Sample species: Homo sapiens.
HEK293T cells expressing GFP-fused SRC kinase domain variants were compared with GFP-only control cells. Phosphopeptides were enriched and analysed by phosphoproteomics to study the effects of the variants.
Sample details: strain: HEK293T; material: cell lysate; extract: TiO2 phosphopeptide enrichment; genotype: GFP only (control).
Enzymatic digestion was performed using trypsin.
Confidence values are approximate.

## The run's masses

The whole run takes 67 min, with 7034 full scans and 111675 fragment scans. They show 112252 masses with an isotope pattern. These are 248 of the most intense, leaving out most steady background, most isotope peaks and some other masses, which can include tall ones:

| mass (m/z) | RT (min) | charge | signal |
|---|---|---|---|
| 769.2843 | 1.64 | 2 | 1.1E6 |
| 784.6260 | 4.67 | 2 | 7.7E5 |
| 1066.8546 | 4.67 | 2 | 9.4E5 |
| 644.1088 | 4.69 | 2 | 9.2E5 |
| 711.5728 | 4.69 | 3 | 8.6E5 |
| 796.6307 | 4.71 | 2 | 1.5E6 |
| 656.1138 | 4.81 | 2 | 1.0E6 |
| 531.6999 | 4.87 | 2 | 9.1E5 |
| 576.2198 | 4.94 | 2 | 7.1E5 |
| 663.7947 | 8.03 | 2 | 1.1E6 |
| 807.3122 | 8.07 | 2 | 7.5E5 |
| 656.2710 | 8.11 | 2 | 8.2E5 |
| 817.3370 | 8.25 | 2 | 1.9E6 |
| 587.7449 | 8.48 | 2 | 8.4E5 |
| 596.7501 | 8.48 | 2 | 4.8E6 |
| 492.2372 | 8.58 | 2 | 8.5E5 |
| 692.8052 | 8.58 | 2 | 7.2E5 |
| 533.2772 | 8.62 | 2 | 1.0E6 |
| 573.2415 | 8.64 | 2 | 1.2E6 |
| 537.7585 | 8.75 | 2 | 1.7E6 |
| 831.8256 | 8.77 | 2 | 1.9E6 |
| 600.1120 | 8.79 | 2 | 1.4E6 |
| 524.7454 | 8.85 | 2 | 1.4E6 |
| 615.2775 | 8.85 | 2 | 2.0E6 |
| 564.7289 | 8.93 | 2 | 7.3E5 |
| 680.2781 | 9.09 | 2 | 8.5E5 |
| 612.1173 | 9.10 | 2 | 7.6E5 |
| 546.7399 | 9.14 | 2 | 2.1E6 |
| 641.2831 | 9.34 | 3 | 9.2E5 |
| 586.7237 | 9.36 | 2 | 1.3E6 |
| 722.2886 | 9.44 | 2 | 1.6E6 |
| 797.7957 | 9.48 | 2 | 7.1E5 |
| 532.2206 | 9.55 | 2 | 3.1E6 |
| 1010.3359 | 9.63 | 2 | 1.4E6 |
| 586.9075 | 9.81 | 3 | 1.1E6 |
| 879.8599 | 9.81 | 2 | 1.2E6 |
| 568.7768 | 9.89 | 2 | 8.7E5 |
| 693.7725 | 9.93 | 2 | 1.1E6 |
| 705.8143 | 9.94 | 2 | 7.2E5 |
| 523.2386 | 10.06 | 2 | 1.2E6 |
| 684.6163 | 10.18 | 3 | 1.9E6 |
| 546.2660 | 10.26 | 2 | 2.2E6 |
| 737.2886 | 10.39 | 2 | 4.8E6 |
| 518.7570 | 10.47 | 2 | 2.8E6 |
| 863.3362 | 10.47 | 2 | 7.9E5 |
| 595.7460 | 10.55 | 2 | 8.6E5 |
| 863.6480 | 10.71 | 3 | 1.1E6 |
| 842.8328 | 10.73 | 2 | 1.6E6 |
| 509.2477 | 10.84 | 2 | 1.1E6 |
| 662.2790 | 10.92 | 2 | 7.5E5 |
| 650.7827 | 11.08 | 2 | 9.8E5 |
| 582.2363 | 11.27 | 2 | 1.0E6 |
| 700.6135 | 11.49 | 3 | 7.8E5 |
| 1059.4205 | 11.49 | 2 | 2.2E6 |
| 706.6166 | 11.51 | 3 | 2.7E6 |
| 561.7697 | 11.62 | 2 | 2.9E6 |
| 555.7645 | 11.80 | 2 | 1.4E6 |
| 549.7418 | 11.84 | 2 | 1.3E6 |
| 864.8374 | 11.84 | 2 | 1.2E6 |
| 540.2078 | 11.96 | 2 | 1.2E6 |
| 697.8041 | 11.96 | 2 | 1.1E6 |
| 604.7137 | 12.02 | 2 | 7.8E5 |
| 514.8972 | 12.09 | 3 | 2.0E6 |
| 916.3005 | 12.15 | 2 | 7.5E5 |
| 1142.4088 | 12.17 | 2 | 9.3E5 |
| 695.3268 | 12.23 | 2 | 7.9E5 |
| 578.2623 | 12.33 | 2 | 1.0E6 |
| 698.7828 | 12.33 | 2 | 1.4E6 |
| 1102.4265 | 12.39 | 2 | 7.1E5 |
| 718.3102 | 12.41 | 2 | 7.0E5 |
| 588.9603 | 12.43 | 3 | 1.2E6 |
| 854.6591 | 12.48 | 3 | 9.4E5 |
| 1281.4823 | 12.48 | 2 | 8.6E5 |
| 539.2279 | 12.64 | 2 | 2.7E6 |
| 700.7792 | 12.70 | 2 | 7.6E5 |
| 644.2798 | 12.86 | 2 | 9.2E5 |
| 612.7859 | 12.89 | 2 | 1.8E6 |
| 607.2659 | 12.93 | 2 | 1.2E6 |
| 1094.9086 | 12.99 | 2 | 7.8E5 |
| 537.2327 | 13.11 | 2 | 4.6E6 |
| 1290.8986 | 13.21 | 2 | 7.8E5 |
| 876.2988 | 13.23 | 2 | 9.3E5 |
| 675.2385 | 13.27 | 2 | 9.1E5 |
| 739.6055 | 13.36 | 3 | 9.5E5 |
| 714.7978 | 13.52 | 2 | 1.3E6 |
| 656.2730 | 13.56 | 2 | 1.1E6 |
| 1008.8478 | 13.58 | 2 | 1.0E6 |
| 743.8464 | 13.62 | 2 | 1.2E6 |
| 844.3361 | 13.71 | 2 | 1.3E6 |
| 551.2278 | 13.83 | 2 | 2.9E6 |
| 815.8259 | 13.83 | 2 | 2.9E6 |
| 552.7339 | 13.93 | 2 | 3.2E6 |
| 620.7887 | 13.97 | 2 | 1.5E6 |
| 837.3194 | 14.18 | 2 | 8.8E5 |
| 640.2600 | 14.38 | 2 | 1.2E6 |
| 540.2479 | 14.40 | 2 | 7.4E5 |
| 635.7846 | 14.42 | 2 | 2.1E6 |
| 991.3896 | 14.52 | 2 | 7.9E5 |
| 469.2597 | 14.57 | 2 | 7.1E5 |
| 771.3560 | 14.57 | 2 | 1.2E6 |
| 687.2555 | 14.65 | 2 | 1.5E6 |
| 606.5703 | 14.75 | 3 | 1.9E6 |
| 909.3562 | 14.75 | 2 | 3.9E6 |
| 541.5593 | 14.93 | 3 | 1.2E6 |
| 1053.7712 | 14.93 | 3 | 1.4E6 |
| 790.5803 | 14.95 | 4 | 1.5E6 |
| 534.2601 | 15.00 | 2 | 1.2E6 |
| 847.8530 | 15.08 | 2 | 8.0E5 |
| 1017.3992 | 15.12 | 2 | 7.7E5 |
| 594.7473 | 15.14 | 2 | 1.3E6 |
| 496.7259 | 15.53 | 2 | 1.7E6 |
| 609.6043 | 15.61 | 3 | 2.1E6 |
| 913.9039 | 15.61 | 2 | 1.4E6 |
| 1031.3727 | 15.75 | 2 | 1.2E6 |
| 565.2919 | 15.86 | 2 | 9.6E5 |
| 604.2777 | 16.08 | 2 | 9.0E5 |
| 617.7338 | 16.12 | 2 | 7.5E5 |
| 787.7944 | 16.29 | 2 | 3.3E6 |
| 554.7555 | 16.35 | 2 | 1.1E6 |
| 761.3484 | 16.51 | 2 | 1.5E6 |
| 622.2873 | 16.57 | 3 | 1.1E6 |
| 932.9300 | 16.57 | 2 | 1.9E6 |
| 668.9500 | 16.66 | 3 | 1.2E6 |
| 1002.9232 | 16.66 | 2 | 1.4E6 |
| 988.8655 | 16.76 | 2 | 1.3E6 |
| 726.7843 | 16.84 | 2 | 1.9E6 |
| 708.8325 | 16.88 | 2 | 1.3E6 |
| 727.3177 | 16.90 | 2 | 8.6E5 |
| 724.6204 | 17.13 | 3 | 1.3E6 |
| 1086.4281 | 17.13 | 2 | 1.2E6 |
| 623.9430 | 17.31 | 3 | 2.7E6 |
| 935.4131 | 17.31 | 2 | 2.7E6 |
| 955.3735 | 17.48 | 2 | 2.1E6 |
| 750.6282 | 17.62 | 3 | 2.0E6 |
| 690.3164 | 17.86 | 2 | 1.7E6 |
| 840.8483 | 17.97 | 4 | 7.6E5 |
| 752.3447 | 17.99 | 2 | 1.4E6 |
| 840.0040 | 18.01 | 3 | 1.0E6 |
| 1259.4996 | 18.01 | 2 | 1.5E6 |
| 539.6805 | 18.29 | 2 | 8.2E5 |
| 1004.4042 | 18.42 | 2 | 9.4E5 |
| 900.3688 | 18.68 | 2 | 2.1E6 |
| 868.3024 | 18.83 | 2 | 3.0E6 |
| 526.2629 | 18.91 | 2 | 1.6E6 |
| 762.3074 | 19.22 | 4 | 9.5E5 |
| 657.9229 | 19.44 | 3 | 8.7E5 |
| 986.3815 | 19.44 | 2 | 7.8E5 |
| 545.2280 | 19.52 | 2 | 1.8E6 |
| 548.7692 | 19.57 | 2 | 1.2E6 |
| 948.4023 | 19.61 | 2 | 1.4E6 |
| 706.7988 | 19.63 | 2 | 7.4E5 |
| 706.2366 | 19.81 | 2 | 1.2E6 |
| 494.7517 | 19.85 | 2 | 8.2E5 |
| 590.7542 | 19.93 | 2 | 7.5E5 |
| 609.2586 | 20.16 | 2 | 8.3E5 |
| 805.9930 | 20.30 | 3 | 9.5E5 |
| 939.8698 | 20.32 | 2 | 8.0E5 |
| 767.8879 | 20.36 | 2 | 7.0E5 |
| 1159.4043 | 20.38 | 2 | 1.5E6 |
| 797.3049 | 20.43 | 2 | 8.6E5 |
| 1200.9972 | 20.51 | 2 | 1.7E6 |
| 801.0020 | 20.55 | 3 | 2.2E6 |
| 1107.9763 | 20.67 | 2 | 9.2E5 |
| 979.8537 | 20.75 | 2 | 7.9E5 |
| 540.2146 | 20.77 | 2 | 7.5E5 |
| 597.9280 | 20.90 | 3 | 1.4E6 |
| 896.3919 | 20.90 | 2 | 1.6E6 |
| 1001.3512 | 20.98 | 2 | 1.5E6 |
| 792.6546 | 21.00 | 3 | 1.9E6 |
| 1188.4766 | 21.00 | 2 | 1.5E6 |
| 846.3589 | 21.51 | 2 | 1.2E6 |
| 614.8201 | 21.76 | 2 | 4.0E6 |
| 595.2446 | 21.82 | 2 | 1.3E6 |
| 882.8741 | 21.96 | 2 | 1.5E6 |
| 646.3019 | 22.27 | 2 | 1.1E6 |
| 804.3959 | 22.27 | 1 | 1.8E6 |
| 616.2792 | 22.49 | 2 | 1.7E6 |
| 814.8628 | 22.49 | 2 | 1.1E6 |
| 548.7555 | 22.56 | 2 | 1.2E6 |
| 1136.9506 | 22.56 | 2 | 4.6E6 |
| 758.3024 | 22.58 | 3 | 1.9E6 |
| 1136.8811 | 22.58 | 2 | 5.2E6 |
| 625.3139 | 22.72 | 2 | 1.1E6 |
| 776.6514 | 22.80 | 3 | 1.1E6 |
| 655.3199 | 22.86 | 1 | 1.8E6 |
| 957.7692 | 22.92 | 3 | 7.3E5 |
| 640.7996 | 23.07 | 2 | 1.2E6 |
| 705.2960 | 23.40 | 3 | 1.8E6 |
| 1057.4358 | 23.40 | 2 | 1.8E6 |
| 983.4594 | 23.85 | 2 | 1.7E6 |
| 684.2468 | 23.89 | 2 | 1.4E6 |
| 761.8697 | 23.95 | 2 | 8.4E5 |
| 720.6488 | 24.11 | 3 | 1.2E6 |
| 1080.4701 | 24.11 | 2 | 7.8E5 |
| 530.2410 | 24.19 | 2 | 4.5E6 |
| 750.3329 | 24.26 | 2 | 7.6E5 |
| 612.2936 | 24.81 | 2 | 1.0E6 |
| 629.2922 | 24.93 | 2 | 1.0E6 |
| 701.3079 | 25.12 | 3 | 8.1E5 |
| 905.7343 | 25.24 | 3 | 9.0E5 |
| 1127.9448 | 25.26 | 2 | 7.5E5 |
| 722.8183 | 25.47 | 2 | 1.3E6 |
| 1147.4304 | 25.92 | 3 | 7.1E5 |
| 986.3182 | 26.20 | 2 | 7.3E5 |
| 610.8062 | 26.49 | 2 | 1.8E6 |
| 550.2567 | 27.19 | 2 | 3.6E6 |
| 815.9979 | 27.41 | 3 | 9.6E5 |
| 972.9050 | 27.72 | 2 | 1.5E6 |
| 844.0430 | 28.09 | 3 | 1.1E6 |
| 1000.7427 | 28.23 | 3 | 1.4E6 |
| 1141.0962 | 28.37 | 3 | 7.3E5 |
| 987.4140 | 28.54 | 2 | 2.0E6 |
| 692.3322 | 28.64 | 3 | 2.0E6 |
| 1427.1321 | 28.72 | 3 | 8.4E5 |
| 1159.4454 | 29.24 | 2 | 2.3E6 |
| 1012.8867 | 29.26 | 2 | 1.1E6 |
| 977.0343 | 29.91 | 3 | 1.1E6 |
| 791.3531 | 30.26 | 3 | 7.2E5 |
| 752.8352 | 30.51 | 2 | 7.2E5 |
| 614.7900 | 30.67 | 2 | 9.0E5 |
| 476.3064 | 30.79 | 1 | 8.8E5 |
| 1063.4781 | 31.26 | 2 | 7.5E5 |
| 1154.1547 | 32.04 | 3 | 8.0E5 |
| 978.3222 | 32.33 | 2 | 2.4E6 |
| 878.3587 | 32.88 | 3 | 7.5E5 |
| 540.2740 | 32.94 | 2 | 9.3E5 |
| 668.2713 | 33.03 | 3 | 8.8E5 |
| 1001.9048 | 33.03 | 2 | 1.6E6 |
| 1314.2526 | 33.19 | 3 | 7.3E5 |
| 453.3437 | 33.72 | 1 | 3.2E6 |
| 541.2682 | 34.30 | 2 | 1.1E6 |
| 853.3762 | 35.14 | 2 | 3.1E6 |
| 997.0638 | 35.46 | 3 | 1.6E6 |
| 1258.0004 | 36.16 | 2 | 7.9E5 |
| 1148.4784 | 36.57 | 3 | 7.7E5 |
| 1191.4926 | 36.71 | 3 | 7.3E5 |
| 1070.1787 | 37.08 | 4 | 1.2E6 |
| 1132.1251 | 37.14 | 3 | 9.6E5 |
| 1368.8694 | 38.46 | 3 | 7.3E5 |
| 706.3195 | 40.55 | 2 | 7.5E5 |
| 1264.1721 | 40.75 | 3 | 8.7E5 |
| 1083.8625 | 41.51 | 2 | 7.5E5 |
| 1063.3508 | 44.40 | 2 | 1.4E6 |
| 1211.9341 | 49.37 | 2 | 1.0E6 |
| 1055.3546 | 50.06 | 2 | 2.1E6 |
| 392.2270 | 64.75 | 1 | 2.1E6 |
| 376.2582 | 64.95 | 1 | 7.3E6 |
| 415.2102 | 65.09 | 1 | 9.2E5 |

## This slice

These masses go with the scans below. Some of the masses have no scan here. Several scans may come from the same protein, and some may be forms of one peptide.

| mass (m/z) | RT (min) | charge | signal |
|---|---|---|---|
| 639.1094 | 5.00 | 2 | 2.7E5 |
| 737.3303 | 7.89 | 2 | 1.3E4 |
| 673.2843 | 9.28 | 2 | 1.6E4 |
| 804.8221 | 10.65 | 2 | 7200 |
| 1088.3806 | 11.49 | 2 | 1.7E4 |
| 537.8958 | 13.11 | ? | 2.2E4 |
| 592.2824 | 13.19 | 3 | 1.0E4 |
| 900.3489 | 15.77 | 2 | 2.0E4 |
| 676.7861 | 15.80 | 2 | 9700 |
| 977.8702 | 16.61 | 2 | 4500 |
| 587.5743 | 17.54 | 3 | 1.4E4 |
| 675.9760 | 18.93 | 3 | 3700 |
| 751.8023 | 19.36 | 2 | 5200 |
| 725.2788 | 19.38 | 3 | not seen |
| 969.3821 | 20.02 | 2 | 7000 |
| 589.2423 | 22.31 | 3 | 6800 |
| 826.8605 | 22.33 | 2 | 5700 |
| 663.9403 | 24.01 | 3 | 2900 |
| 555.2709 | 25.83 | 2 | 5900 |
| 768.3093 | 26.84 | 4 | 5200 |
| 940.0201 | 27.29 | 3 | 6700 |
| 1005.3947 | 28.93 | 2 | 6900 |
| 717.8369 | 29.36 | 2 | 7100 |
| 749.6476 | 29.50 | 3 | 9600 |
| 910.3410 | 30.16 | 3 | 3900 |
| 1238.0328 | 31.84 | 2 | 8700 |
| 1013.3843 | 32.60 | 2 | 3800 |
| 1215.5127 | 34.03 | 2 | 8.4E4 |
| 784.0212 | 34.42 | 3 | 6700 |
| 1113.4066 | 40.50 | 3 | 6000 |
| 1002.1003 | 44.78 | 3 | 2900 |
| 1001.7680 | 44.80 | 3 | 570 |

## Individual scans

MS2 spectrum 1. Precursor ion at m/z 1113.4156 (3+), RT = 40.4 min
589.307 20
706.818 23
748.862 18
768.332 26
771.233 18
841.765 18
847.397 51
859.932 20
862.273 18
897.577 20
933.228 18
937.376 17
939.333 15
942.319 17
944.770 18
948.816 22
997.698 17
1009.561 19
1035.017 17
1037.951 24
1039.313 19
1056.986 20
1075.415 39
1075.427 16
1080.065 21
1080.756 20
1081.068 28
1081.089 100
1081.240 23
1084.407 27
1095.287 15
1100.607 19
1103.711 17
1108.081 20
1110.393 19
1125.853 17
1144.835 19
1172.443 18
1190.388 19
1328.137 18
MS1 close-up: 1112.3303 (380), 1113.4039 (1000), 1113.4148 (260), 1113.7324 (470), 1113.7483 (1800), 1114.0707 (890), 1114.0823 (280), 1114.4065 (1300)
Rank 1: T[+79.9663]EQDHYETDYTTGGES[+79.9663]C[+57.0215]DELEEDWIR (outside chance) / TEQDHYETDYT[+79.9663]TGGES[+79.9663]C[+57.0215]DELEEDWIR (outside chance) / TEQDHYET[+79.9663]DYTTGGES[+79.9663]C[+57.0215]DELEEDWIR (outside chance) / TEQDHY[+79.9663]ETDYTTGGES[+79.9663]C[+57.0215]DELEEDWIR (outside chance)
Same sequence; the site is what is uncertain.
Fragment ions (first sequence):
589.307,y4
847.397,y6
1080.756,precursor-H3PO4(3+)

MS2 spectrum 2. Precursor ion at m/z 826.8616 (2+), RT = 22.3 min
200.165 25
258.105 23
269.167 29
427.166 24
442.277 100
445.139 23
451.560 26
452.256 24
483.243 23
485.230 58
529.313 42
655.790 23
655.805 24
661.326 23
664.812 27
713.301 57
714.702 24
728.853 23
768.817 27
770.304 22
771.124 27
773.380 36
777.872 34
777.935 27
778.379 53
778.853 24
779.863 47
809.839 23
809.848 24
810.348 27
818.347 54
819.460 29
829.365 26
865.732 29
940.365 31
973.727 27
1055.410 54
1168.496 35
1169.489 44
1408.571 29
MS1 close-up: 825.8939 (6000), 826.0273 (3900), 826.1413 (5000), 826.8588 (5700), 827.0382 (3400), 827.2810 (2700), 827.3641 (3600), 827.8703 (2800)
Rank 1: VQQEIDS[+79.9663]DESPVAR (secure)
Fragment ions:
442.277,y4
529.313,y5
773.380,y7
940.365,y8
1055.410,y9
1168.496,y10
713.301,y12(2+)
485.230,b4
1408.571,y12-NH3
768.817,y13-NH3(2+)
777.872,precursor-H3PO4(2+)
818.347,precursor-NH3(2+)
778.379,precursor-H3PO4(2+) M+1

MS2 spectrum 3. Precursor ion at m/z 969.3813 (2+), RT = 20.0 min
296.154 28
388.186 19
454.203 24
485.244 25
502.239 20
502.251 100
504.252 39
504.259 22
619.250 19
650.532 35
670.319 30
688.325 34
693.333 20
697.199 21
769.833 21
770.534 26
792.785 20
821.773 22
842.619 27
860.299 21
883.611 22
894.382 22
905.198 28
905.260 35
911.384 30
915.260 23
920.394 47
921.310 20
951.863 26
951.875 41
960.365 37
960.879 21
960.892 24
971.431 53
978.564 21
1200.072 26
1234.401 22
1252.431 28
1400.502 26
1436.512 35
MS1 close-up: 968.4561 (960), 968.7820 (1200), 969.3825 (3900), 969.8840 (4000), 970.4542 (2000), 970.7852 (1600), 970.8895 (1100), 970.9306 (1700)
Rank 1: GHTASES[+79.9663]DEQQWPEEK (uncertain) / GHTAS[+79.9663]ESDEQQWPEEK (outside chance)
Same sequence; the site is what is uncertain.
Fragment ions (first sequence):
502.251,y4
688.325,y5
454.203,b5
1436.512,b12
670.319,y5-H2O
920.394,precursor-H3PO4(2+)
960.365,precursor-H2O(2+)
960.879,precursor-NH3(2+)

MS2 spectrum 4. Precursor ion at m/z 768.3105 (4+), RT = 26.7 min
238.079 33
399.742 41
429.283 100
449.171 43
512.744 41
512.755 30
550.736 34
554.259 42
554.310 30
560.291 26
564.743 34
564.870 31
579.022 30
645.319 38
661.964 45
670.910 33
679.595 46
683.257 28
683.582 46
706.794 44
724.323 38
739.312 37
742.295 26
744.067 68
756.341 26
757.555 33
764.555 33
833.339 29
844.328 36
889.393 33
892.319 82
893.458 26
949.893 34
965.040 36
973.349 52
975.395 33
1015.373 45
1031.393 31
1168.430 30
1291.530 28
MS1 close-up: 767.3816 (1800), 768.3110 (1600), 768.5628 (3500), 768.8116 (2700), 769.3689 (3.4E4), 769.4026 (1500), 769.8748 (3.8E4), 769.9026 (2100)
Rank 1: GRLDSSEMDHSENEDY[+79.9663]TMSS[+79.9663]PLPGKK (outside chance) / GRLDSSEMDHS[+79.9663]ENEDYTMSS[+79.9663]PLPGKK (outside chance) / GRLDSSEMDHSENEDYT[+79.9663]MSS[+79.9663]PLPGKK (outside chance) / GRLDSSEMDHSENEDY[+79.9663]TMS[+79.9663]SPLPGKK (outside chance)
Same sequence; the site is what is uncertain.
Fragment ions (first sequence):
429.283,y4
893.458,y8
512.744,y9(2+)
742.295,y12(2+)
564.743,b10(2+)
973.349,b16(2+)
975.395,b25(3+)
554.259,y10-H2O(2+)
1031.393,y17-H2O(2+)
1015.373,b17-NH3(2+)

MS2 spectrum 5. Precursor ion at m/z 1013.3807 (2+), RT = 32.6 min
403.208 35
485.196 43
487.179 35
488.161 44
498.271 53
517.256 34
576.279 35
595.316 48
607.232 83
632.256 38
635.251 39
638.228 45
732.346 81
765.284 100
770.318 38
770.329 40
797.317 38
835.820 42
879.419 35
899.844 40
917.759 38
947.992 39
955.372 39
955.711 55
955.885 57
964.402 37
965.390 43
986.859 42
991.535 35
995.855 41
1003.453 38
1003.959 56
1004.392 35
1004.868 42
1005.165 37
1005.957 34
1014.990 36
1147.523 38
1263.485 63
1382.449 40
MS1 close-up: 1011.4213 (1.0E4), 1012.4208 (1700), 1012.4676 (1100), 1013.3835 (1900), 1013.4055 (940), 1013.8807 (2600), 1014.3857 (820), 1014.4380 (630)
Rank 1: DNEEFES[+79.9663]SFESAGNMPR (uncertain) / DNEEFESS[+79.9663]FESAGNMPR (outside chance)
Same sequence; the site is what is uncertain.
Fragment ions (first sequence):
403.208,y3
517.256,y4
732.346,y7
488.161,b4
964.402,precursor-H3PO4(2+)
1004.392,precursor-H2O(2+)
1004.868,precursor-NH3(2+)

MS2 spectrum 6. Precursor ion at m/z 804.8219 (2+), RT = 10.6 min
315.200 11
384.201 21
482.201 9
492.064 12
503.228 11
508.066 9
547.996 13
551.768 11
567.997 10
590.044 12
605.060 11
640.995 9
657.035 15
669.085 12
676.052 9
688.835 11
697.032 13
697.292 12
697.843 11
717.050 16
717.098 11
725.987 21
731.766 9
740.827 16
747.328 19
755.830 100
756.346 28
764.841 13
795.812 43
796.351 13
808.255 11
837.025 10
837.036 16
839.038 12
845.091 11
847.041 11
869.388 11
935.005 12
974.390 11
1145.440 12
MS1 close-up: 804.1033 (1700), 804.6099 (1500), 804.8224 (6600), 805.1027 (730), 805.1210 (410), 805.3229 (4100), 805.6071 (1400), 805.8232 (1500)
Rank 1: GRSTDS[+79.9663]EVSQS[+79.9663]PAK (uncertain) / GRST[+79.9663]DSEVSQS[+79.9663]PAK (outside chance) / GRS[+79.9663]TDSEVSQS[+79.9663]PAK (outside chance)
Same sequence; the site is what is uncertain.
Fragment ions (first sequence):
315.200,y3
482.201,y4
697.292,y6
731.766,b13(2+)
384.201,b4-H2O
755.830,precursor-H3PO4(2+)
795.812,precursor-H2O(2+)

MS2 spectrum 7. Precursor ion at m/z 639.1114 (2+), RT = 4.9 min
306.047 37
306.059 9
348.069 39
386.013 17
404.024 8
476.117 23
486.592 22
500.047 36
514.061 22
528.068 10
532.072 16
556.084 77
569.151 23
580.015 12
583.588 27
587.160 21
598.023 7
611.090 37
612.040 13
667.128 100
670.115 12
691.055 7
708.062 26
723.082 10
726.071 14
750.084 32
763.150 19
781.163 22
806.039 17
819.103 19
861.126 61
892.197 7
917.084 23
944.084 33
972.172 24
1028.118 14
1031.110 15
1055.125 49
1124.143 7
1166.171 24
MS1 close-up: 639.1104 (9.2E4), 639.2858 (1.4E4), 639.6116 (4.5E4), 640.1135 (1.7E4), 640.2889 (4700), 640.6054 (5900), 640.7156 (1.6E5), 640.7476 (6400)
Rank 1: no peptide assigned

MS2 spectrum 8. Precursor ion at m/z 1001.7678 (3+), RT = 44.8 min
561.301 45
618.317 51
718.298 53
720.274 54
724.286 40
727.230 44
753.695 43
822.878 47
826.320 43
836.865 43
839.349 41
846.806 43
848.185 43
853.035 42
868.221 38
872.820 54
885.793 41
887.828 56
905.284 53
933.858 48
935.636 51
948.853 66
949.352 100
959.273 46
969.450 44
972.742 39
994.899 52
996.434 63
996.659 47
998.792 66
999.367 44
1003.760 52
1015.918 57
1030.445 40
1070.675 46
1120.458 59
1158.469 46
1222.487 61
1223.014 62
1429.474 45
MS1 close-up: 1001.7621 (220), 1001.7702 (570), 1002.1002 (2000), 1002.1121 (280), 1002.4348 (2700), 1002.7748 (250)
Rank 1: YNAVLGFGALTPTS[+79.9663]PQSSHPDS[+79.9663]PENEK (outside chance) / YNAVLGFGALTPTSPQSS[+79.9663]HPDS[+79.9663]PENEK (outside chance) / YNAVLGFGALTPTSPQS[+79.9663]SHPDS[+79.9663]PENEK (outside chance)
Same sequence; the site is what is uncertain.
Fragment ions (first sequence):
948.853,y16(2+)
999.367,y17(2+)
561.301,b5
618.317,b6
996.434,b19-NH3(2+)
949.352,y16(2+) M+1

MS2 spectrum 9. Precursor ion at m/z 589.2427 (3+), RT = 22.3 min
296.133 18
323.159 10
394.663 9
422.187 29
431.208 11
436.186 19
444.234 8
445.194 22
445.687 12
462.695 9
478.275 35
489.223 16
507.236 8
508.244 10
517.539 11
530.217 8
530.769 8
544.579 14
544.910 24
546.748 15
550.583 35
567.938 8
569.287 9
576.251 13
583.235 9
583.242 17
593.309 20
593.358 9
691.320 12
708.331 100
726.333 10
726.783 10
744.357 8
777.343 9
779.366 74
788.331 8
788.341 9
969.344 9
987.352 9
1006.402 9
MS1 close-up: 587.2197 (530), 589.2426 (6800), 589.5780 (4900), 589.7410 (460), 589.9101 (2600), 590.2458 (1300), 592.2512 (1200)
Rank 1: QHS[+79.9663]PGSADSLSNDSQR (outside chance) / QHSPGSADSLS[+79.9663]NDSQR (outside chance) / QHSPGSADSLSNDS[+79.9663]QR (outside chance) / QHSPGSADS[+79.9663]LSNDSQR (outside chance)
Same sequence; the site is what is uncertain.
Fragment ions (first sequence):
546.748,y10(2+)
489.223,b5-H3PO4
576.251,b6-H3PO4
583.242,precursor-H2O(3+)

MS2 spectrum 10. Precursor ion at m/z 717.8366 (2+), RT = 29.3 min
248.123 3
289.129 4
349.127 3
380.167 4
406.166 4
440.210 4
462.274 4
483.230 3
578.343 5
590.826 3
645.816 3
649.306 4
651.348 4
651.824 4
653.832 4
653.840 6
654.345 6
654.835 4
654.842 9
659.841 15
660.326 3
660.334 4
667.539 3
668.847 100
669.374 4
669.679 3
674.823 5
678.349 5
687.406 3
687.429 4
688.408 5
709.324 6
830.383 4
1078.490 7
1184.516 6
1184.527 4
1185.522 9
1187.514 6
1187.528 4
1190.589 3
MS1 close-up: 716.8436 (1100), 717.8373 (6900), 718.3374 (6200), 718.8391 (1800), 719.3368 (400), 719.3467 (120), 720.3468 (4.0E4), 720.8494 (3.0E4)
Rank 1: S[+79.9663]SHNELLNAEIK (favoured) / SS[+79.9663]HNELLNAEIK (outside chance)
Same sequence; the site is what is uncertain.
Fragment ions (first sequence):
687.406,y6
590.826,y10(2+)
1190.589,b11-H3PO4
668.847,precursor-H3PO4(2+)
709.324,precursor-NH3(2+)

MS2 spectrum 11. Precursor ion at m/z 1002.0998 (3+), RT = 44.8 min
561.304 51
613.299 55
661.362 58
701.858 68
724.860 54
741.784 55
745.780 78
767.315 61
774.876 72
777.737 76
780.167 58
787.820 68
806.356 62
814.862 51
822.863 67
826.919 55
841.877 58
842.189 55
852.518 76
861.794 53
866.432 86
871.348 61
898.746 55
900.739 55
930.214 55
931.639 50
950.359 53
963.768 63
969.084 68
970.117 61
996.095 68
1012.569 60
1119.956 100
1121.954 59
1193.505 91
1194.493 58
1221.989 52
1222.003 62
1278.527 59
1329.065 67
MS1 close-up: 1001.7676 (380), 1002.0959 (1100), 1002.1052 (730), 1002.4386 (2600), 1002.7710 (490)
Rank 1: no peptide assigned

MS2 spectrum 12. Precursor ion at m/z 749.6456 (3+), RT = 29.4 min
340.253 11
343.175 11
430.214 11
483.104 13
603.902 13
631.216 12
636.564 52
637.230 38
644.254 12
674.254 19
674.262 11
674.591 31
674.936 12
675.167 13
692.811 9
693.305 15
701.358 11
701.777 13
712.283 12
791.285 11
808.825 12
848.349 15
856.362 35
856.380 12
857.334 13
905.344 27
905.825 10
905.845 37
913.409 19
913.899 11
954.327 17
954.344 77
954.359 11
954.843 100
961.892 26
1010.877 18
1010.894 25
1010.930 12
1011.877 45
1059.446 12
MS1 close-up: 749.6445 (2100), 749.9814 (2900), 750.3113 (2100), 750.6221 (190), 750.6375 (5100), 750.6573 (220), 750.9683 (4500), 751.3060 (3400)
Rank 1: IILPDDS[+79.9663]S[+79.9663]EEENNVNDKR (uncertain)
Fragment ions:
430.214,y7(2+)
905.825,y14(2+)
954.344,y15(2+)
636.564,y15(3+)
1010.877,y16(2+)
674.254,y16(3+)
340.253,b3
905.344,y15-H3PO4(2+)
961.892,y16-H3PO4(2+)
674.591,y16(3+) M+1
905.845,y15-H3PO4(2+) M+1
954.843,y15(2+) M+1

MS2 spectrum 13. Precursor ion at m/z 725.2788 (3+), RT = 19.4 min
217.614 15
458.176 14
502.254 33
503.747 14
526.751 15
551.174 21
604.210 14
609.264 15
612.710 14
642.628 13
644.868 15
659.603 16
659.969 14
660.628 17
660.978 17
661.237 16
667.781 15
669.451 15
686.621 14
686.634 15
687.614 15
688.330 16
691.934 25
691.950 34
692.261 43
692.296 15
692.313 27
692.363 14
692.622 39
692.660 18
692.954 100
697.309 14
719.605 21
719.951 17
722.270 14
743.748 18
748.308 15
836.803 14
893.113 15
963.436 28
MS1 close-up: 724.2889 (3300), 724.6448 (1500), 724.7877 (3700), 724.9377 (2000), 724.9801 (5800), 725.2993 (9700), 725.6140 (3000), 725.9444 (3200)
Rank 1: RGHTAS[+79.9663]ES[+79.9663]DEQQWPEEK (outside chance) / RGHT[+79.9663]ASES[+79.9663]DEQQWPEEK (outside chance) / RGHT[+79.9663]AS[+79.9663]ESDEQQWPEEK (outside chance)
Same sequence; the site is what is uncertain.
Fragment ions (first sequence):
502.254,y4
688.330,y5
551.174,b9(2+)
743.748,b12(2+)
836.803,b13(2+)
217.614,b4-H2O(2+)
692.622,precursor-H3PO4(3+)
719.605,precursor-NH3(3+)

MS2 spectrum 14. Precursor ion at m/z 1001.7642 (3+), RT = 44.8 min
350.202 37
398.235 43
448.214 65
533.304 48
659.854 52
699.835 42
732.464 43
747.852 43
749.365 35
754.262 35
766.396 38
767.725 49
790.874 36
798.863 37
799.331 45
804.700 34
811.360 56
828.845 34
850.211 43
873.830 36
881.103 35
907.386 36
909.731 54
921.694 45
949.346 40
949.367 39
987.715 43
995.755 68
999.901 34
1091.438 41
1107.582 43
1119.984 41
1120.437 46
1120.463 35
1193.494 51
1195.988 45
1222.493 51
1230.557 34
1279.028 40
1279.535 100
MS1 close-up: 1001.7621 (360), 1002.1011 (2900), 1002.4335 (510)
Rank 1: YNAVLGFGALTPTS[+79.9663]PQSSHPDS[+79.9663]PENEK (outside chance) / YNAVLGFGALTPTSPQSS[+79.9663]HPDS[+79.9663]PENEK (outside chance) / YNAVLGFGALTPTSPQS[+79.9663]SHPDS[+79.9663]PENEK (outside chance)
Same sequence; the site is what is uncertain.
Fragment ions (first sequence):
1091.438,y19(2+)
1193.494,y21(2+)
448.214,b4
1107.582,b11
995.755,precursor-H2O(3+)

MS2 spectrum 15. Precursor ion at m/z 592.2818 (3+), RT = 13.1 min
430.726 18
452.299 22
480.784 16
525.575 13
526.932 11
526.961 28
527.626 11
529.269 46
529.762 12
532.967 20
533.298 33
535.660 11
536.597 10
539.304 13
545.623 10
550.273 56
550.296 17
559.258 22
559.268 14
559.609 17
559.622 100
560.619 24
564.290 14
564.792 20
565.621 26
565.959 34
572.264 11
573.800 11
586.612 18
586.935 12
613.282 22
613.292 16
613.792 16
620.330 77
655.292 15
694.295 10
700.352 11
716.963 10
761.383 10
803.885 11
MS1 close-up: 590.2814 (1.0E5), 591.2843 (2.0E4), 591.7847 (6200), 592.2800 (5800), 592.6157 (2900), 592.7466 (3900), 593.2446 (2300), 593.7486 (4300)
Rank 1: VLRT[+79.9663]PGRQS[+79.9663]PGPGHR (probable)
Fragment ions:
620.330,y6
613.282,y11(2+)
559.258,y14(3+)
550.273,b4
430.726,b7(2+)
655.292,b11(2+)
564.290,y11-H3PO4(2+)
452.299,b4-H3PO4
529.269,b9-H3PO4(2+)
559.622,precursor-H3PO4(3+)
564.792,y11-H3PO4(2+) M+1

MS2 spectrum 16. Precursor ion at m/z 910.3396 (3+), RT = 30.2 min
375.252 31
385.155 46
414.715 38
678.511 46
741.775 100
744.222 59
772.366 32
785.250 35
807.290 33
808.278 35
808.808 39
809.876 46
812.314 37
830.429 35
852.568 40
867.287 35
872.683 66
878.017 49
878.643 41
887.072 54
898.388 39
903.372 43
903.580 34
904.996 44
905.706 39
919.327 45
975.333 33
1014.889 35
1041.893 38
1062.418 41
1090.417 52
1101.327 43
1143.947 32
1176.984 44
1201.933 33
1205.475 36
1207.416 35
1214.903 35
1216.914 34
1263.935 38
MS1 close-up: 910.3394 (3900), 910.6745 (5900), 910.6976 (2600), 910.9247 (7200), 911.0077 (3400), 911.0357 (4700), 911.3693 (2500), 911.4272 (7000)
Rank 1: LDSSEMDHSENEDYTMS[+79.9663]S[+79.9663]PLPGK (outside chance) / LDSSEMDHSENEDYT[+79.9663]MSS[+79.9663]PLPGK (outside chance)
Same sequence; the site is what is uncertain.
Fragment ions (first sequence):
1207.416,y20(2+)
1214.903,b20(2+)
1101.327,b18-NH3(2+)

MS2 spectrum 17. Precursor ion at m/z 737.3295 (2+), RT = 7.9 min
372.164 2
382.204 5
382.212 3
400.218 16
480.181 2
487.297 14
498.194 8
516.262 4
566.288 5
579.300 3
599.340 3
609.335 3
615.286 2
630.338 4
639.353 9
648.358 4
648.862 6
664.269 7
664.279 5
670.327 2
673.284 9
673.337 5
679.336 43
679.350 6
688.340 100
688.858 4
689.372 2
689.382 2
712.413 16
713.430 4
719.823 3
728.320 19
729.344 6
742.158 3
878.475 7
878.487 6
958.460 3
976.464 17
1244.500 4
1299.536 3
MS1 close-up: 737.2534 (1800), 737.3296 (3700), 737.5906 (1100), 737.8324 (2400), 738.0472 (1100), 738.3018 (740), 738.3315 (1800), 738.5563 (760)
Rank 1: KTST[+79.9663]PS[+79.9663]PQPSKR (probable) / KTS[+79.9663]TPS[+79.9663]PQPSKR (outside chance)
Same sequence; the site is what is uncertain.
Fragment ions (first sequence):
487.297,y4
712.413,y6
976.464,y8
1244.500,y10
673.284,y11(2+)
498.194,b4
1299.536,b11
878.487,y8-H3PO4
958.460,y8-H2O
664.279,y11-H2O(2+)
400.218,b4-H3PO4
480.181,b4-H2O
664.269,b6-H3PO4
688.340,precursor-H3PO4(2+)
728.320,precursor-H2O(2+)

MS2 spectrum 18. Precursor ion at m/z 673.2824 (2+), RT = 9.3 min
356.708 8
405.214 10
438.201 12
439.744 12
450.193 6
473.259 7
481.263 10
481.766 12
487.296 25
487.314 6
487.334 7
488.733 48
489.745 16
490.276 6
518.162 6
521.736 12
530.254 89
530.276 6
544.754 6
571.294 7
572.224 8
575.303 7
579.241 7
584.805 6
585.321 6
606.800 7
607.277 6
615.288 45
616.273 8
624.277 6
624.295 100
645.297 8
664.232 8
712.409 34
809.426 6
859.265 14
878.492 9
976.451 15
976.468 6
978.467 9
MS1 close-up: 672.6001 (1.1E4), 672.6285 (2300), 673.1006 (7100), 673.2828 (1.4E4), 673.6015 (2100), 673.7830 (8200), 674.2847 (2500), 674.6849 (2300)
Compared with scan 17, this peptide measures about 128.09 Da lighter. Recurring here: scan 17's y4, y6 and y8.
Rank 1: TST[+79.9663]PS[+79.9663]PQPSKR (probable)
Fragment ions:
487.296,y4
712.409,y6
356.708,y6(2+)
976.468,y8
488.733,y8(2+)
579.241,y9(2+)
859.265,b7
878.492,y8-H3PO4
439.744,y8-H3PO4(2+)
530.254,y9-H3PO4(2+)
624.295,precursor-H3PO4(2+)

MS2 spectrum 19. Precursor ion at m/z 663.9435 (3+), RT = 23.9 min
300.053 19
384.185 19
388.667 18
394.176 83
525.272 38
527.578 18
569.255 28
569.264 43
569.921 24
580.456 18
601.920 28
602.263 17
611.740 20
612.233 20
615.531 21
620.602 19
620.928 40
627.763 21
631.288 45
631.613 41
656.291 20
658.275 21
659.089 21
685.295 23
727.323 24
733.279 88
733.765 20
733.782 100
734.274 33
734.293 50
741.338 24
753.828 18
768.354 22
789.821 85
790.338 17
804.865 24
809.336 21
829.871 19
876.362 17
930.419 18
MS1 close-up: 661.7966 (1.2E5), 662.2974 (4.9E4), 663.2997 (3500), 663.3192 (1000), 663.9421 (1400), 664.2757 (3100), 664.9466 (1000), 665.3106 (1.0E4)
Rank 1: EGPGALGGEPS[+79.9663]PPTHS[+79.9663]PSR (outside chance) / EGPGALGGEPSPPTHS[+79.9663]PS[+79.9663]R (outside chance) / EGPGALGGEPSPPT[+79.9663]HS[+79.9663]PSR (outside chance) / EGPGALGGEPS[+79.9663]PPTHSPS[+79.9663]R (outside chance)
Same sequence; the site is what is uncertain.
Fragment ions (first sequence):
611.740,y10(2+)
733.279,y13(2+)
789.821,y14(2+)
601.920,y17(3+)
620.928,y18(3+)
525.272,b6
768.354,b9
804.865,y16-H3PO4(2+)
394.176,b5-H2O
631.288,precursor-H3PO4(3+)
658.275,precursor-NH3(3+)
733.782,y13(2+) M+1

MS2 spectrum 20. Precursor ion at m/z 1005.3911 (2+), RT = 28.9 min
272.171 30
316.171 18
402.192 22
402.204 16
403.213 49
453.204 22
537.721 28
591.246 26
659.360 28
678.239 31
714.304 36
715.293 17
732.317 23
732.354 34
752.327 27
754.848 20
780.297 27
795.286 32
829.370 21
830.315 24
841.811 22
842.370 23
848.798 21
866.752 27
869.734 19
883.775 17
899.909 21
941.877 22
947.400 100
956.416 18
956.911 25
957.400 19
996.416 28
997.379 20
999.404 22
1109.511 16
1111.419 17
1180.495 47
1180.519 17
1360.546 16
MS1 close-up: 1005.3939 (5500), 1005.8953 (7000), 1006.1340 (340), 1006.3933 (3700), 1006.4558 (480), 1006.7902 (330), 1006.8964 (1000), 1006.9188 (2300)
Rank 1: SLNSSSSS[+79.9663]PPSS[+79.9663]PTMMPR (outside chance) / SLNSSS[+79.9663]SSPPSS[+79.9663]PTMMPR (outside chance) / SLNSS[+79.9663]SSSPPSS[+79.9663]PTMMPR (outside chance) / SLNSSSS[+79.9663]SPPSS[+79.9663]PTMMPR (outside chance)
Same sequence; the site is what is uncertain.
Fragment ions (first sequence):
272.171,y2
403.213,y3
732.354,y6
1180.495,y10
402.204,b4
1111.419,b11
732.317,b8-H3PO4
829.370,b9-H3PO4
956.416,precursor-H3PO4(2+)
956.911,precursor-H3PO4(2+) M+1

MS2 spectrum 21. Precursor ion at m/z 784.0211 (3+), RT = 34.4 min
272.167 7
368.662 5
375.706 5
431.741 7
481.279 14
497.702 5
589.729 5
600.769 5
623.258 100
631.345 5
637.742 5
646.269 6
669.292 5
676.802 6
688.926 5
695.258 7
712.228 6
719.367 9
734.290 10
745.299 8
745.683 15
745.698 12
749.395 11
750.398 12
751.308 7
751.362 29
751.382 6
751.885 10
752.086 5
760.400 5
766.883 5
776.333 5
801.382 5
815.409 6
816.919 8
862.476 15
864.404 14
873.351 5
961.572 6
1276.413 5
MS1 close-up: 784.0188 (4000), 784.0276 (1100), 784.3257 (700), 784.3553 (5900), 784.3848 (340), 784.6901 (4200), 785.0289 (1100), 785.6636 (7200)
Rank 1: RPPSPDVIVLS[+79.9663]DNEQPSS[+79.9663]PR (favoured) / RPPSPDVIVLS[+79.9663]DNEQPS[+79.9663]SPR (outside chance)
Same sequence; the site is what is uncertain.
Fragment ions (first sequence):
272.167,y2
623.258,y5
751.308,y6
497.702,y8(2+)
1276.413,y10
695.258,y11(2+)
749.395,b7
862.476,b8
431.741,b8(2+)
481.279,b9(2+)
864.404,b15(2+)
734.290,y6-NH3
589.729,y10-H3PO4(2+)
646.269,y11-H3PO4(2+)
751.382,b14-H3PO4(2+)
815.409,b15-H3PO4(2+)
751.362,precursor-H3PO4(3+)
751.885,b14-H3PO4(2+) M+1

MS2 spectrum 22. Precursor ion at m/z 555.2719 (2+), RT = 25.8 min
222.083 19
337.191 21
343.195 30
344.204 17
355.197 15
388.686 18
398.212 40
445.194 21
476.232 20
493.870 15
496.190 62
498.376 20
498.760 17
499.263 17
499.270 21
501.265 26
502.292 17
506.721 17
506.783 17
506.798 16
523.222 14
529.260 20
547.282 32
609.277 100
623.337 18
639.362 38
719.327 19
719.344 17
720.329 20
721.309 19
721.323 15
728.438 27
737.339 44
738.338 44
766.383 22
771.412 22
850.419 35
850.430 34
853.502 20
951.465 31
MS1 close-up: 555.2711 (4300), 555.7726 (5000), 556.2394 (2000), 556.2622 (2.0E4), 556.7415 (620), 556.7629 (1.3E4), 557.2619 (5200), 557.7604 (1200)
Rank 1: ASTLQLGS[+79.9663]PR (secure)
Fragment ions:
496.190,y4
609.277,y5
737.339,y6
850.419,y7
951.465,y8
476.232,y8(2+)
501.265,b5
398.212,y4-H3PO4
639.362,y6-H3PO4
719.327,y6-H2O
355.197,b4-H2O
343.195,int TLQ

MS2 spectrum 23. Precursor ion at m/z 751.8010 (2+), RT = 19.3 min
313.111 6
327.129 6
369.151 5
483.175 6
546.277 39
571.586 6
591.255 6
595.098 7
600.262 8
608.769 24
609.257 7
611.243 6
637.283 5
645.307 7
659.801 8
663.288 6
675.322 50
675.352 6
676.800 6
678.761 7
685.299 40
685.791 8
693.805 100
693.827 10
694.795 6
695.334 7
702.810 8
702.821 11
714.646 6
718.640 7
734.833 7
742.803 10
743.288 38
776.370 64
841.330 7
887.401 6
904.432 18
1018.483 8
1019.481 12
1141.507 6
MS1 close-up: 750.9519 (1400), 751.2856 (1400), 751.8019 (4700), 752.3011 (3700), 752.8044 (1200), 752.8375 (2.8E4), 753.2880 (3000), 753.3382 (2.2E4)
Rank 1: STS[+79.9663]ENQTEWNAR (probable)
Fragment ions:
546.277,y4
675.322,y5
776.370,y6
904.432,y7
1018.483,y8
887.401,y7-NH3
608.769,y10-H3PO4(2+)
702.810,precursor-H3PO4(2+)
742.803,precursor-H2O(2+)
743.288,precursor-NH3(2+)

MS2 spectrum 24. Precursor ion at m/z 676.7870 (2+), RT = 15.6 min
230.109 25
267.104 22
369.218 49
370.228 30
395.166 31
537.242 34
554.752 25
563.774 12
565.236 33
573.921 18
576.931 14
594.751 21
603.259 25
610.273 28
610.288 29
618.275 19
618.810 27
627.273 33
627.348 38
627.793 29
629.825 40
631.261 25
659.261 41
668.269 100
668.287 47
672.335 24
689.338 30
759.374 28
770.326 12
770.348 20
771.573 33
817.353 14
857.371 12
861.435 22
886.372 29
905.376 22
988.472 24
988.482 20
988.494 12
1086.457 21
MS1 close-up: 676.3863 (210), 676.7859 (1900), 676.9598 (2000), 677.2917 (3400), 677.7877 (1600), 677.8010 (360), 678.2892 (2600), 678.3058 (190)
Rank 1: EHQTSAYS[+79.9663]PPR (secure)
Fragment ions:
369.218,y3
770.326,y6
857.371,y7
1086.457,y9
267.104,b2
395.166,b3
817.353,b7
672.335,y6-H3PO4
759.374,y7-H3PO4
988.482,y9-H3PO4
603.259,y10-H2O(2+)
565.236,b5-H2O
886.372,b8-H3PO4
627.793,precursor-H3PO4(2+)
668.269,precursor-NH3(2+)

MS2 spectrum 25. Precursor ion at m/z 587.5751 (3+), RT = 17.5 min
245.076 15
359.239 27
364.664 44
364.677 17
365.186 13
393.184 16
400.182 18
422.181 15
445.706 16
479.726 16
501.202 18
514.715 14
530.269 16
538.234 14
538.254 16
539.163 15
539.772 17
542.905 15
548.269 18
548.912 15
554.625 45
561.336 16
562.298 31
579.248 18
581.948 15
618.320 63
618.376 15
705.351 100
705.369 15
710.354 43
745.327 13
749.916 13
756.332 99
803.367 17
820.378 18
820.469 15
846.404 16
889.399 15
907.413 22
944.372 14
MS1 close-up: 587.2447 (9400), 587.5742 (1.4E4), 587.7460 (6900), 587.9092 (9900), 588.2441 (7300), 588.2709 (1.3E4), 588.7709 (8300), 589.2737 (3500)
Rank 1: DSGRGDS[+79.9663]VSDSGSDALR (favoured) / DS[+79.9663]GRGDSVSDSGSDALR (outside chance)
Same sequence; the site is what is uncertain.
Fragment ions (first sequence):
359.239,y3
618.320,y6
705.351,y7
820.378,y8
907.413,y9
889.399,y9-H2O
538.254,y11-H3PO4(2+)
756.332,b8-H3PO4
422.181,b9-H3PO4(2+)

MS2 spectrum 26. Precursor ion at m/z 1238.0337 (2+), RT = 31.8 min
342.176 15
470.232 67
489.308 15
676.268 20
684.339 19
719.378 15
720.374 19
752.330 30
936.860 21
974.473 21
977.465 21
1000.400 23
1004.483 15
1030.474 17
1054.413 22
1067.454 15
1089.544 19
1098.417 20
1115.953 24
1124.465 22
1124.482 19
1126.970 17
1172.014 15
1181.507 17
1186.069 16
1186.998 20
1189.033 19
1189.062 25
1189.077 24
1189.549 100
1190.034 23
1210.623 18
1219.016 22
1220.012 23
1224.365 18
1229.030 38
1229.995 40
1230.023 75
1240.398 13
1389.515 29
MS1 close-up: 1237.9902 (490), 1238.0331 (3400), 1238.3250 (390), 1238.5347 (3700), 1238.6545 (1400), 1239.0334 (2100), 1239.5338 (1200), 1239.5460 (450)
Rank 1: NINQGSSSSVIES[+79.9663]DEEC[+57.0215]AEIVK (favoured)
Fragment ions:
719.378,y6
977.465,y8
1067.454,y19(2+)
1124.465,y20(2+)
342.176,b3
470.232,b4
974.473,b10
1115.953,y20-NH3(2+)
1172.014,y21-H2O(2+)
1189.033,precursor-H3PO4(2+)
1229.030,precursor-H2O(2+)

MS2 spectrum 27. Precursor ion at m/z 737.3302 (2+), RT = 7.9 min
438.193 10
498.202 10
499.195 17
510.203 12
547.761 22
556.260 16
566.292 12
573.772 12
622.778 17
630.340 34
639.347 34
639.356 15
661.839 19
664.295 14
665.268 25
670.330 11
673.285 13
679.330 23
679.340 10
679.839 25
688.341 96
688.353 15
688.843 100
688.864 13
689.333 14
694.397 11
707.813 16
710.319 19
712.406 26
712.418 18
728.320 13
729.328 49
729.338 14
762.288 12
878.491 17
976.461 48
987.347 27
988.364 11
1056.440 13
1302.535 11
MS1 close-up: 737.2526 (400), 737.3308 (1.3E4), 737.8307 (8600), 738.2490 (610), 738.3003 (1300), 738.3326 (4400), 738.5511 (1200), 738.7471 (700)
Same precursor as scan 17 and at about the same time. Shared peaks include scan 17's b4, y6, y8 and y11(2+).
Rank 1: KTST[+79.9663]PS[+79.9663]PQPSKR (favoured) / KTS[+79.9663]TPS[+79.9663]PQPSKR (outside chance) / KTST[+79.9663]PSPQPS[+79.9663]KR (outside chance)
Same sequence; the site is what is uncertain.
Fragment ions (first sequence):
712.406,y6
976.461,y8
673.285,y11(2+)
498.202,b4
987.347,b8
694.397,y6-H2O
878.491,y8-H3PO4
573.772,y10-H3PO4(2+)
688.341,precursor-H3PO4(2+)
728.320,precursor-H2O(2+)
688.843,precursor-H3PO4(2+) M+1

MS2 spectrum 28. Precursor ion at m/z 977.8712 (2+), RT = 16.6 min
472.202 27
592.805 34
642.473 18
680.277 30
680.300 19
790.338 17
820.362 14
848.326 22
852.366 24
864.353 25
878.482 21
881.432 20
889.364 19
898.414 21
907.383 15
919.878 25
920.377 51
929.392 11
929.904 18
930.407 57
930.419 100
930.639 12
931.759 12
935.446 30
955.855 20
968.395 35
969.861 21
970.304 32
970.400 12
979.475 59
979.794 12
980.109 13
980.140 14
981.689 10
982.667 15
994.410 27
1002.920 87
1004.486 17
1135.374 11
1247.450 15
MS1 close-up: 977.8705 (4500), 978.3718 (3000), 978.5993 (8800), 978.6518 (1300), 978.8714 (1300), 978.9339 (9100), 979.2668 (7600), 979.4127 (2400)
Rank 1: METVSNASSSS[+79.9663]NPSS[+79.9663]PGR (outside chance) / METVSNASSS[+79.9663]SNPSS[+79.9663]PGR (outside chance) / METVSNASS[+79.9663]SSNPSS[+79.9663]PGR (outside chance) / METVSNASSSS[+79.9663]NPS[+79.9663]SPGR (outside chance)
Same sequence; the site is what is uncertain.
Fragment ions (first sequence):
680.277,y6
1135.374,y10
820.362,b8
907.383,b9
994.410,b10
889.364,b9-H2O

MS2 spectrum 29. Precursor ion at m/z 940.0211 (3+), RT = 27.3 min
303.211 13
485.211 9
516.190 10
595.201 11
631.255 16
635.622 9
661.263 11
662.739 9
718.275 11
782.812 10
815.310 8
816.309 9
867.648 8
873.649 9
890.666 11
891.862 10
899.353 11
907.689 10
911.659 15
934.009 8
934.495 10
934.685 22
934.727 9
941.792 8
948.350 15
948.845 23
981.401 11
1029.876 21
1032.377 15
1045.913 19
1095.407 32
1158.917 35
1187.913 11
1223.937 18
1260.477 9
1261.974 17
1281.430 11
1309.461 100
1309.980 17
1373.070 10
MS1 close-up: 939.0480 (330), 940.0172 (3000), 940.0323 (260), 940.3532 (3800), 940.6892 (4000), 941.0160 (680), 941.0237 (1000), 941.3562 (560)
Rank 1: SIGDEEEYDTDEIDSSSMS[+79.9663]DDDRK (outside chance) / SIGDEEEYDTDEIDSSS[+79.9663]MSDDDRK (outside chance) / SIGDEEEYDTDEIDSS[+79.9663]SMSDDDRK (outside chance) / SIGDEEEYDTDEIDS[+79.9663]SSMSDDDRK (outside chance)
Same sequence; the site is what is uncertain.
Fragment ions (first sequence):
303.211,y2
718.275,y12(2+)
948.350,y16(2+)
1029.876,y17(2+)
1158.917,y19(2+)
1309.461,y22(2+)
631.255,b6
899.353,y16-H3PO4(2+)
1260.477,y22-H3PO4(2+)
934.009,precursor-H2O(3+)
948.845,y16(2+) M+1

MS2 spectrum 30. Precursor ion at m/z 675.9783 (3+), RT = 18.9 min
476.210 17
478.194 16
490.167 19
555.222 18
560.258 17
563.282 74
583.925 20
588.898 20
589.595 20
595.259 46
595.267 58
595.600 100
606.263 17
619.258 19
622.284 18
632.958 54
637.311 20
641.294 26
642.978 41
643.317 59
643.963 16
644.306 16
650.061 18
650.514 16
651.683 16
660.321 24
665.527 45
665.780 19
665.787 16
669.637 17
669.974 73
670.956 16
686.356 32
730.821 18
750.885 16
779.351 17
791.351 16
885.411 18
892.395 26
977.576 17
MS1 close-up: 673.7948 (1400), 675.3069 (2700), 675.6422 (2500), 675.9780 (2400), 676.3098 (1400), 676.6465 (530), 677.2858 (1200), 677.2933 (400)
Rank 1: ELPEAQDRHPS[+79.9663]PSGVGNR (probable)
Fragment ions:
686.356,y7
622.284,y11(2+)
779.351,y14(2+)
892.395,y16(2+)
595.267,y16(3+)
632.958,y17(3+)
791.351,b14(2+)
643.317,precursor-H3PO4(3+)
669.974,precursor-H2O(3+)
595.600,y16(3+) M+1

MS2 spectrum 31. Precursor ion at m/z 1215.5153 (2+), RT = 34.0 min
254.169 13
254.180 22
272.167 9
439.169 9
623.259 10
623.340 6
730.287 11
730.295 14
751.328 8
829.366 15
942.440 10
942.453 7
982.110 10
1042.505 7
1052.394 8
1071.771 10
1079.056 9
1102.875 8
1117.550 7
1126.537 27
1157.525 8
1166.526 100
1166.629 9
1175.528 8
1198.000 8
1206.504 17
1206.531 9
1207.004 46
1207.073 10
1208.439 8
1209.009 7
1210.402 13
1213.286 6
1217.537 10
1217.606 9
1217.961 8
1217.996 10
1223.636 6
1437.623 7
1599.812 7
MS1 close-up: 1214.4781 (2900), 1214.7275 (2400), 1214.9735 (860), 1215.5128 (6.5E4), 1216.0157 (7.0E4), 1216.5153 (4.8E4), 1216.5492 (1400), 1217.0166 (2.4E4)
Rank 1: RPPS[+79.9663]PDVIVLS[+79.9663]DNEQPSS[+79.9663]PR (favoured) / RPPS[+79.9663]PDVIVLS[+79.9663]DNEQPS[+79.9663]SPR (outside chance)
Same sequence; the site is what is uncertain.
Fragment ions (first sequence):
272.167,y2
439.169,y3
623.259,y5
751.328,y6
730.295,b6
829.366,b7
942.440,b8
1223.636,b11-H3PO4
1166.526,precursor-H3PO4(2+)
1206.504,precursor-H2O(2+)
1207.004,precursor-NH3(2+)

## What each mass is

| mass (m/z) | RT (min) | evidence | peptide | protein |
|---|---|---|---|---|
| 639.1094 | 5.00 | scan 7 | unknown | - |
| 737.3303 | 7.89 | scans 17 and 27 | KTST[+79.9663]PS[+79.9663]PQPSKR (site uncertain) | SMC5 |
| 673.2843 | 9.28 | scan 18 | TST[+79.9663]PS[+79.9663]PQPSKR | SMC5 |
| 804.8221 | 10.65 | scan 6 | GRSTDS[+79.9663]EVSQS[+79.9663]PAK (site uncertain) | CNOT3 |
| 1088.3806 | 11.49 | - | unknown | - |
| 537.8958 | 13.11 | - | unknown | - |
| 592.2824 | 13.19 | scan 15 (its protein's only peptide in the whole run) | VLRT[+79.9663]PGRQS[+79.9663]PGPGHR | AXIN1 (rests on one peptide) |
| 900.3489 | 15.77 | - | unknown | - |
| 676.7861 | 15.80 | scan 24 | EHQTSAYS[+79.9663]PPR | ZFYVE19 |
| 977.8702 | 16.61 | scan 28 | METVSNASSSS[+79.9663]NPSS[+79.9663]PGR (only a guess) | PDS5B, if the peptide is right |
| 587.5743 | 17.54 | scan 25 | DSGRGDS[+79.9663]VSDSGSDALR (site uncertain) | PDCD4 |
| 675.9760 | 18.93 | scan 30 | ELPEAQDRHPS[+79.9663]PSGVGNR | KRBA1 |
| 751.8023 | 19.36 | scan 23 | STS[+79.9663]ENQTEWNAR | CPAP |
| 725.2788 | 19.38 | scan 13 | RGHTAS[+79.9663]ES[+79.9663]DEQQWPEEK (only a guess) | PDS5B, if the peptide is right |
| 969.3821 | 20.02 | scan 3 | GHTASES[+79.9663]DEQQWPEEK (uncertain) | PDS5B, if the peptide is right |
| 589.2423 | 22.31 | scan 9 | QHS[+79.9663]PGSADSLSNDSQR (only a guess) | CBFA2T2, if the peptide is right |
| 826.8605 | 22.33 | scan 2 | VQQEIDS[+79.9663]DESPVAR | NHS |
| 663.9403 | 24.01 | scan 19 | EGPGALGGEPS[+79.9663]PPTHS[+79.9663]PSR (only a guess) | KRBA1, if the peptide is right |
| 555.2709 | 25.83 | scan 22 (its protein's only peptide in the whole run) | ASTLQLGS[+79.9663]PR | FASTKD5 (rests on one peptide) |
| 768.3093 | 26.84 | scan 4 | GRLDSSEMDHSENEDY[+79.9663]TMSS[+79.9663]PLPGKK (only a guess) | PDS5B, if the peptide is right |
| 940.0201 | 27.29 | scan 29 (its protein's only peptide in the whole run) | SIGDEEEYDTDEIDSSSMS[+79.9663]DDDRK (site uncertain) | TBC1D23 (rests on one peptide) |
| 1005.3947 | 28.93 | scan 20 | SLNSSSSS[+79.9663]PPSS[+79.9663]PTMMPR (only a guess) | MAP3K21, if the peptide is right |
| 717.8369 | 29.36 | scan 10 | S[+79.9663]SHNELLNAEIK (site uncertain) | APBB2 |
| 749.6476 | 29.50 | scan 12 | IILPDDS[+79.9663]S[+79.9663]EEENNVNDKR (uncertain) | FANCM, if the peptide is right |
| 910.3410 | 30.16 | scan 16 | LDSSEMDHSENEDYTMS[+79.9663]S[+79.9663]PLPGK (only a guess) | PDS5B, if the peptide is right |
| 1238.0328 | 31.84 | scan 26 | NINQGSSSSVIES[+79.9663]DEEC[+57.0215]AEIVK (uncertain) | FANCM, if the peptide is right |
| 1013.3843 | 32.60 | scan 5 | DNEEFES[+79.9663]SFESAGNMPR (site uncertain) | OFD1 |
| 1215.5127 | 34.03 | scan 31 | RPPS[+79.9663]PDVIVLS[+79.9663]DNEQPSS[+79.9663]PR (uncertain) | GATAD2A, if the peptide is right |
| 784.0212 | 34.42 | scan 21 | RPPSPDVIVLS[+79.9663]DNEQPSS[+79.9663]PR (site uncertain) | GATAD2A |
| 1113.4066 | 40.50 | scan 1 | T[+79.9663]EQDHYETDYTTGGES[+79.9663]C[+57.0215]DELEEDWIR (only a guess) | OCLN, if the peptide is right |
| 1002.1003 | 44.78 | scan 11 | unknown | - |
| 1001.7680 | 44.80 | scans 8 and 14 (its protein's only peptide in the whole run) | YNAVLGFGALTPTS[+79.9663]PQSSHPDS[+79.9663]PENEK (only a guess) | PHF21A, if the peptide is right (rests on one peptide) |

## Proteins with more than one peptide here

- Scans 17, 18 and 27: 2 peptides of Structural maintenance of chromosomes protein 5 (SMC5, Q8IY18). These scans cover residues 7-18 of its 1101 residues.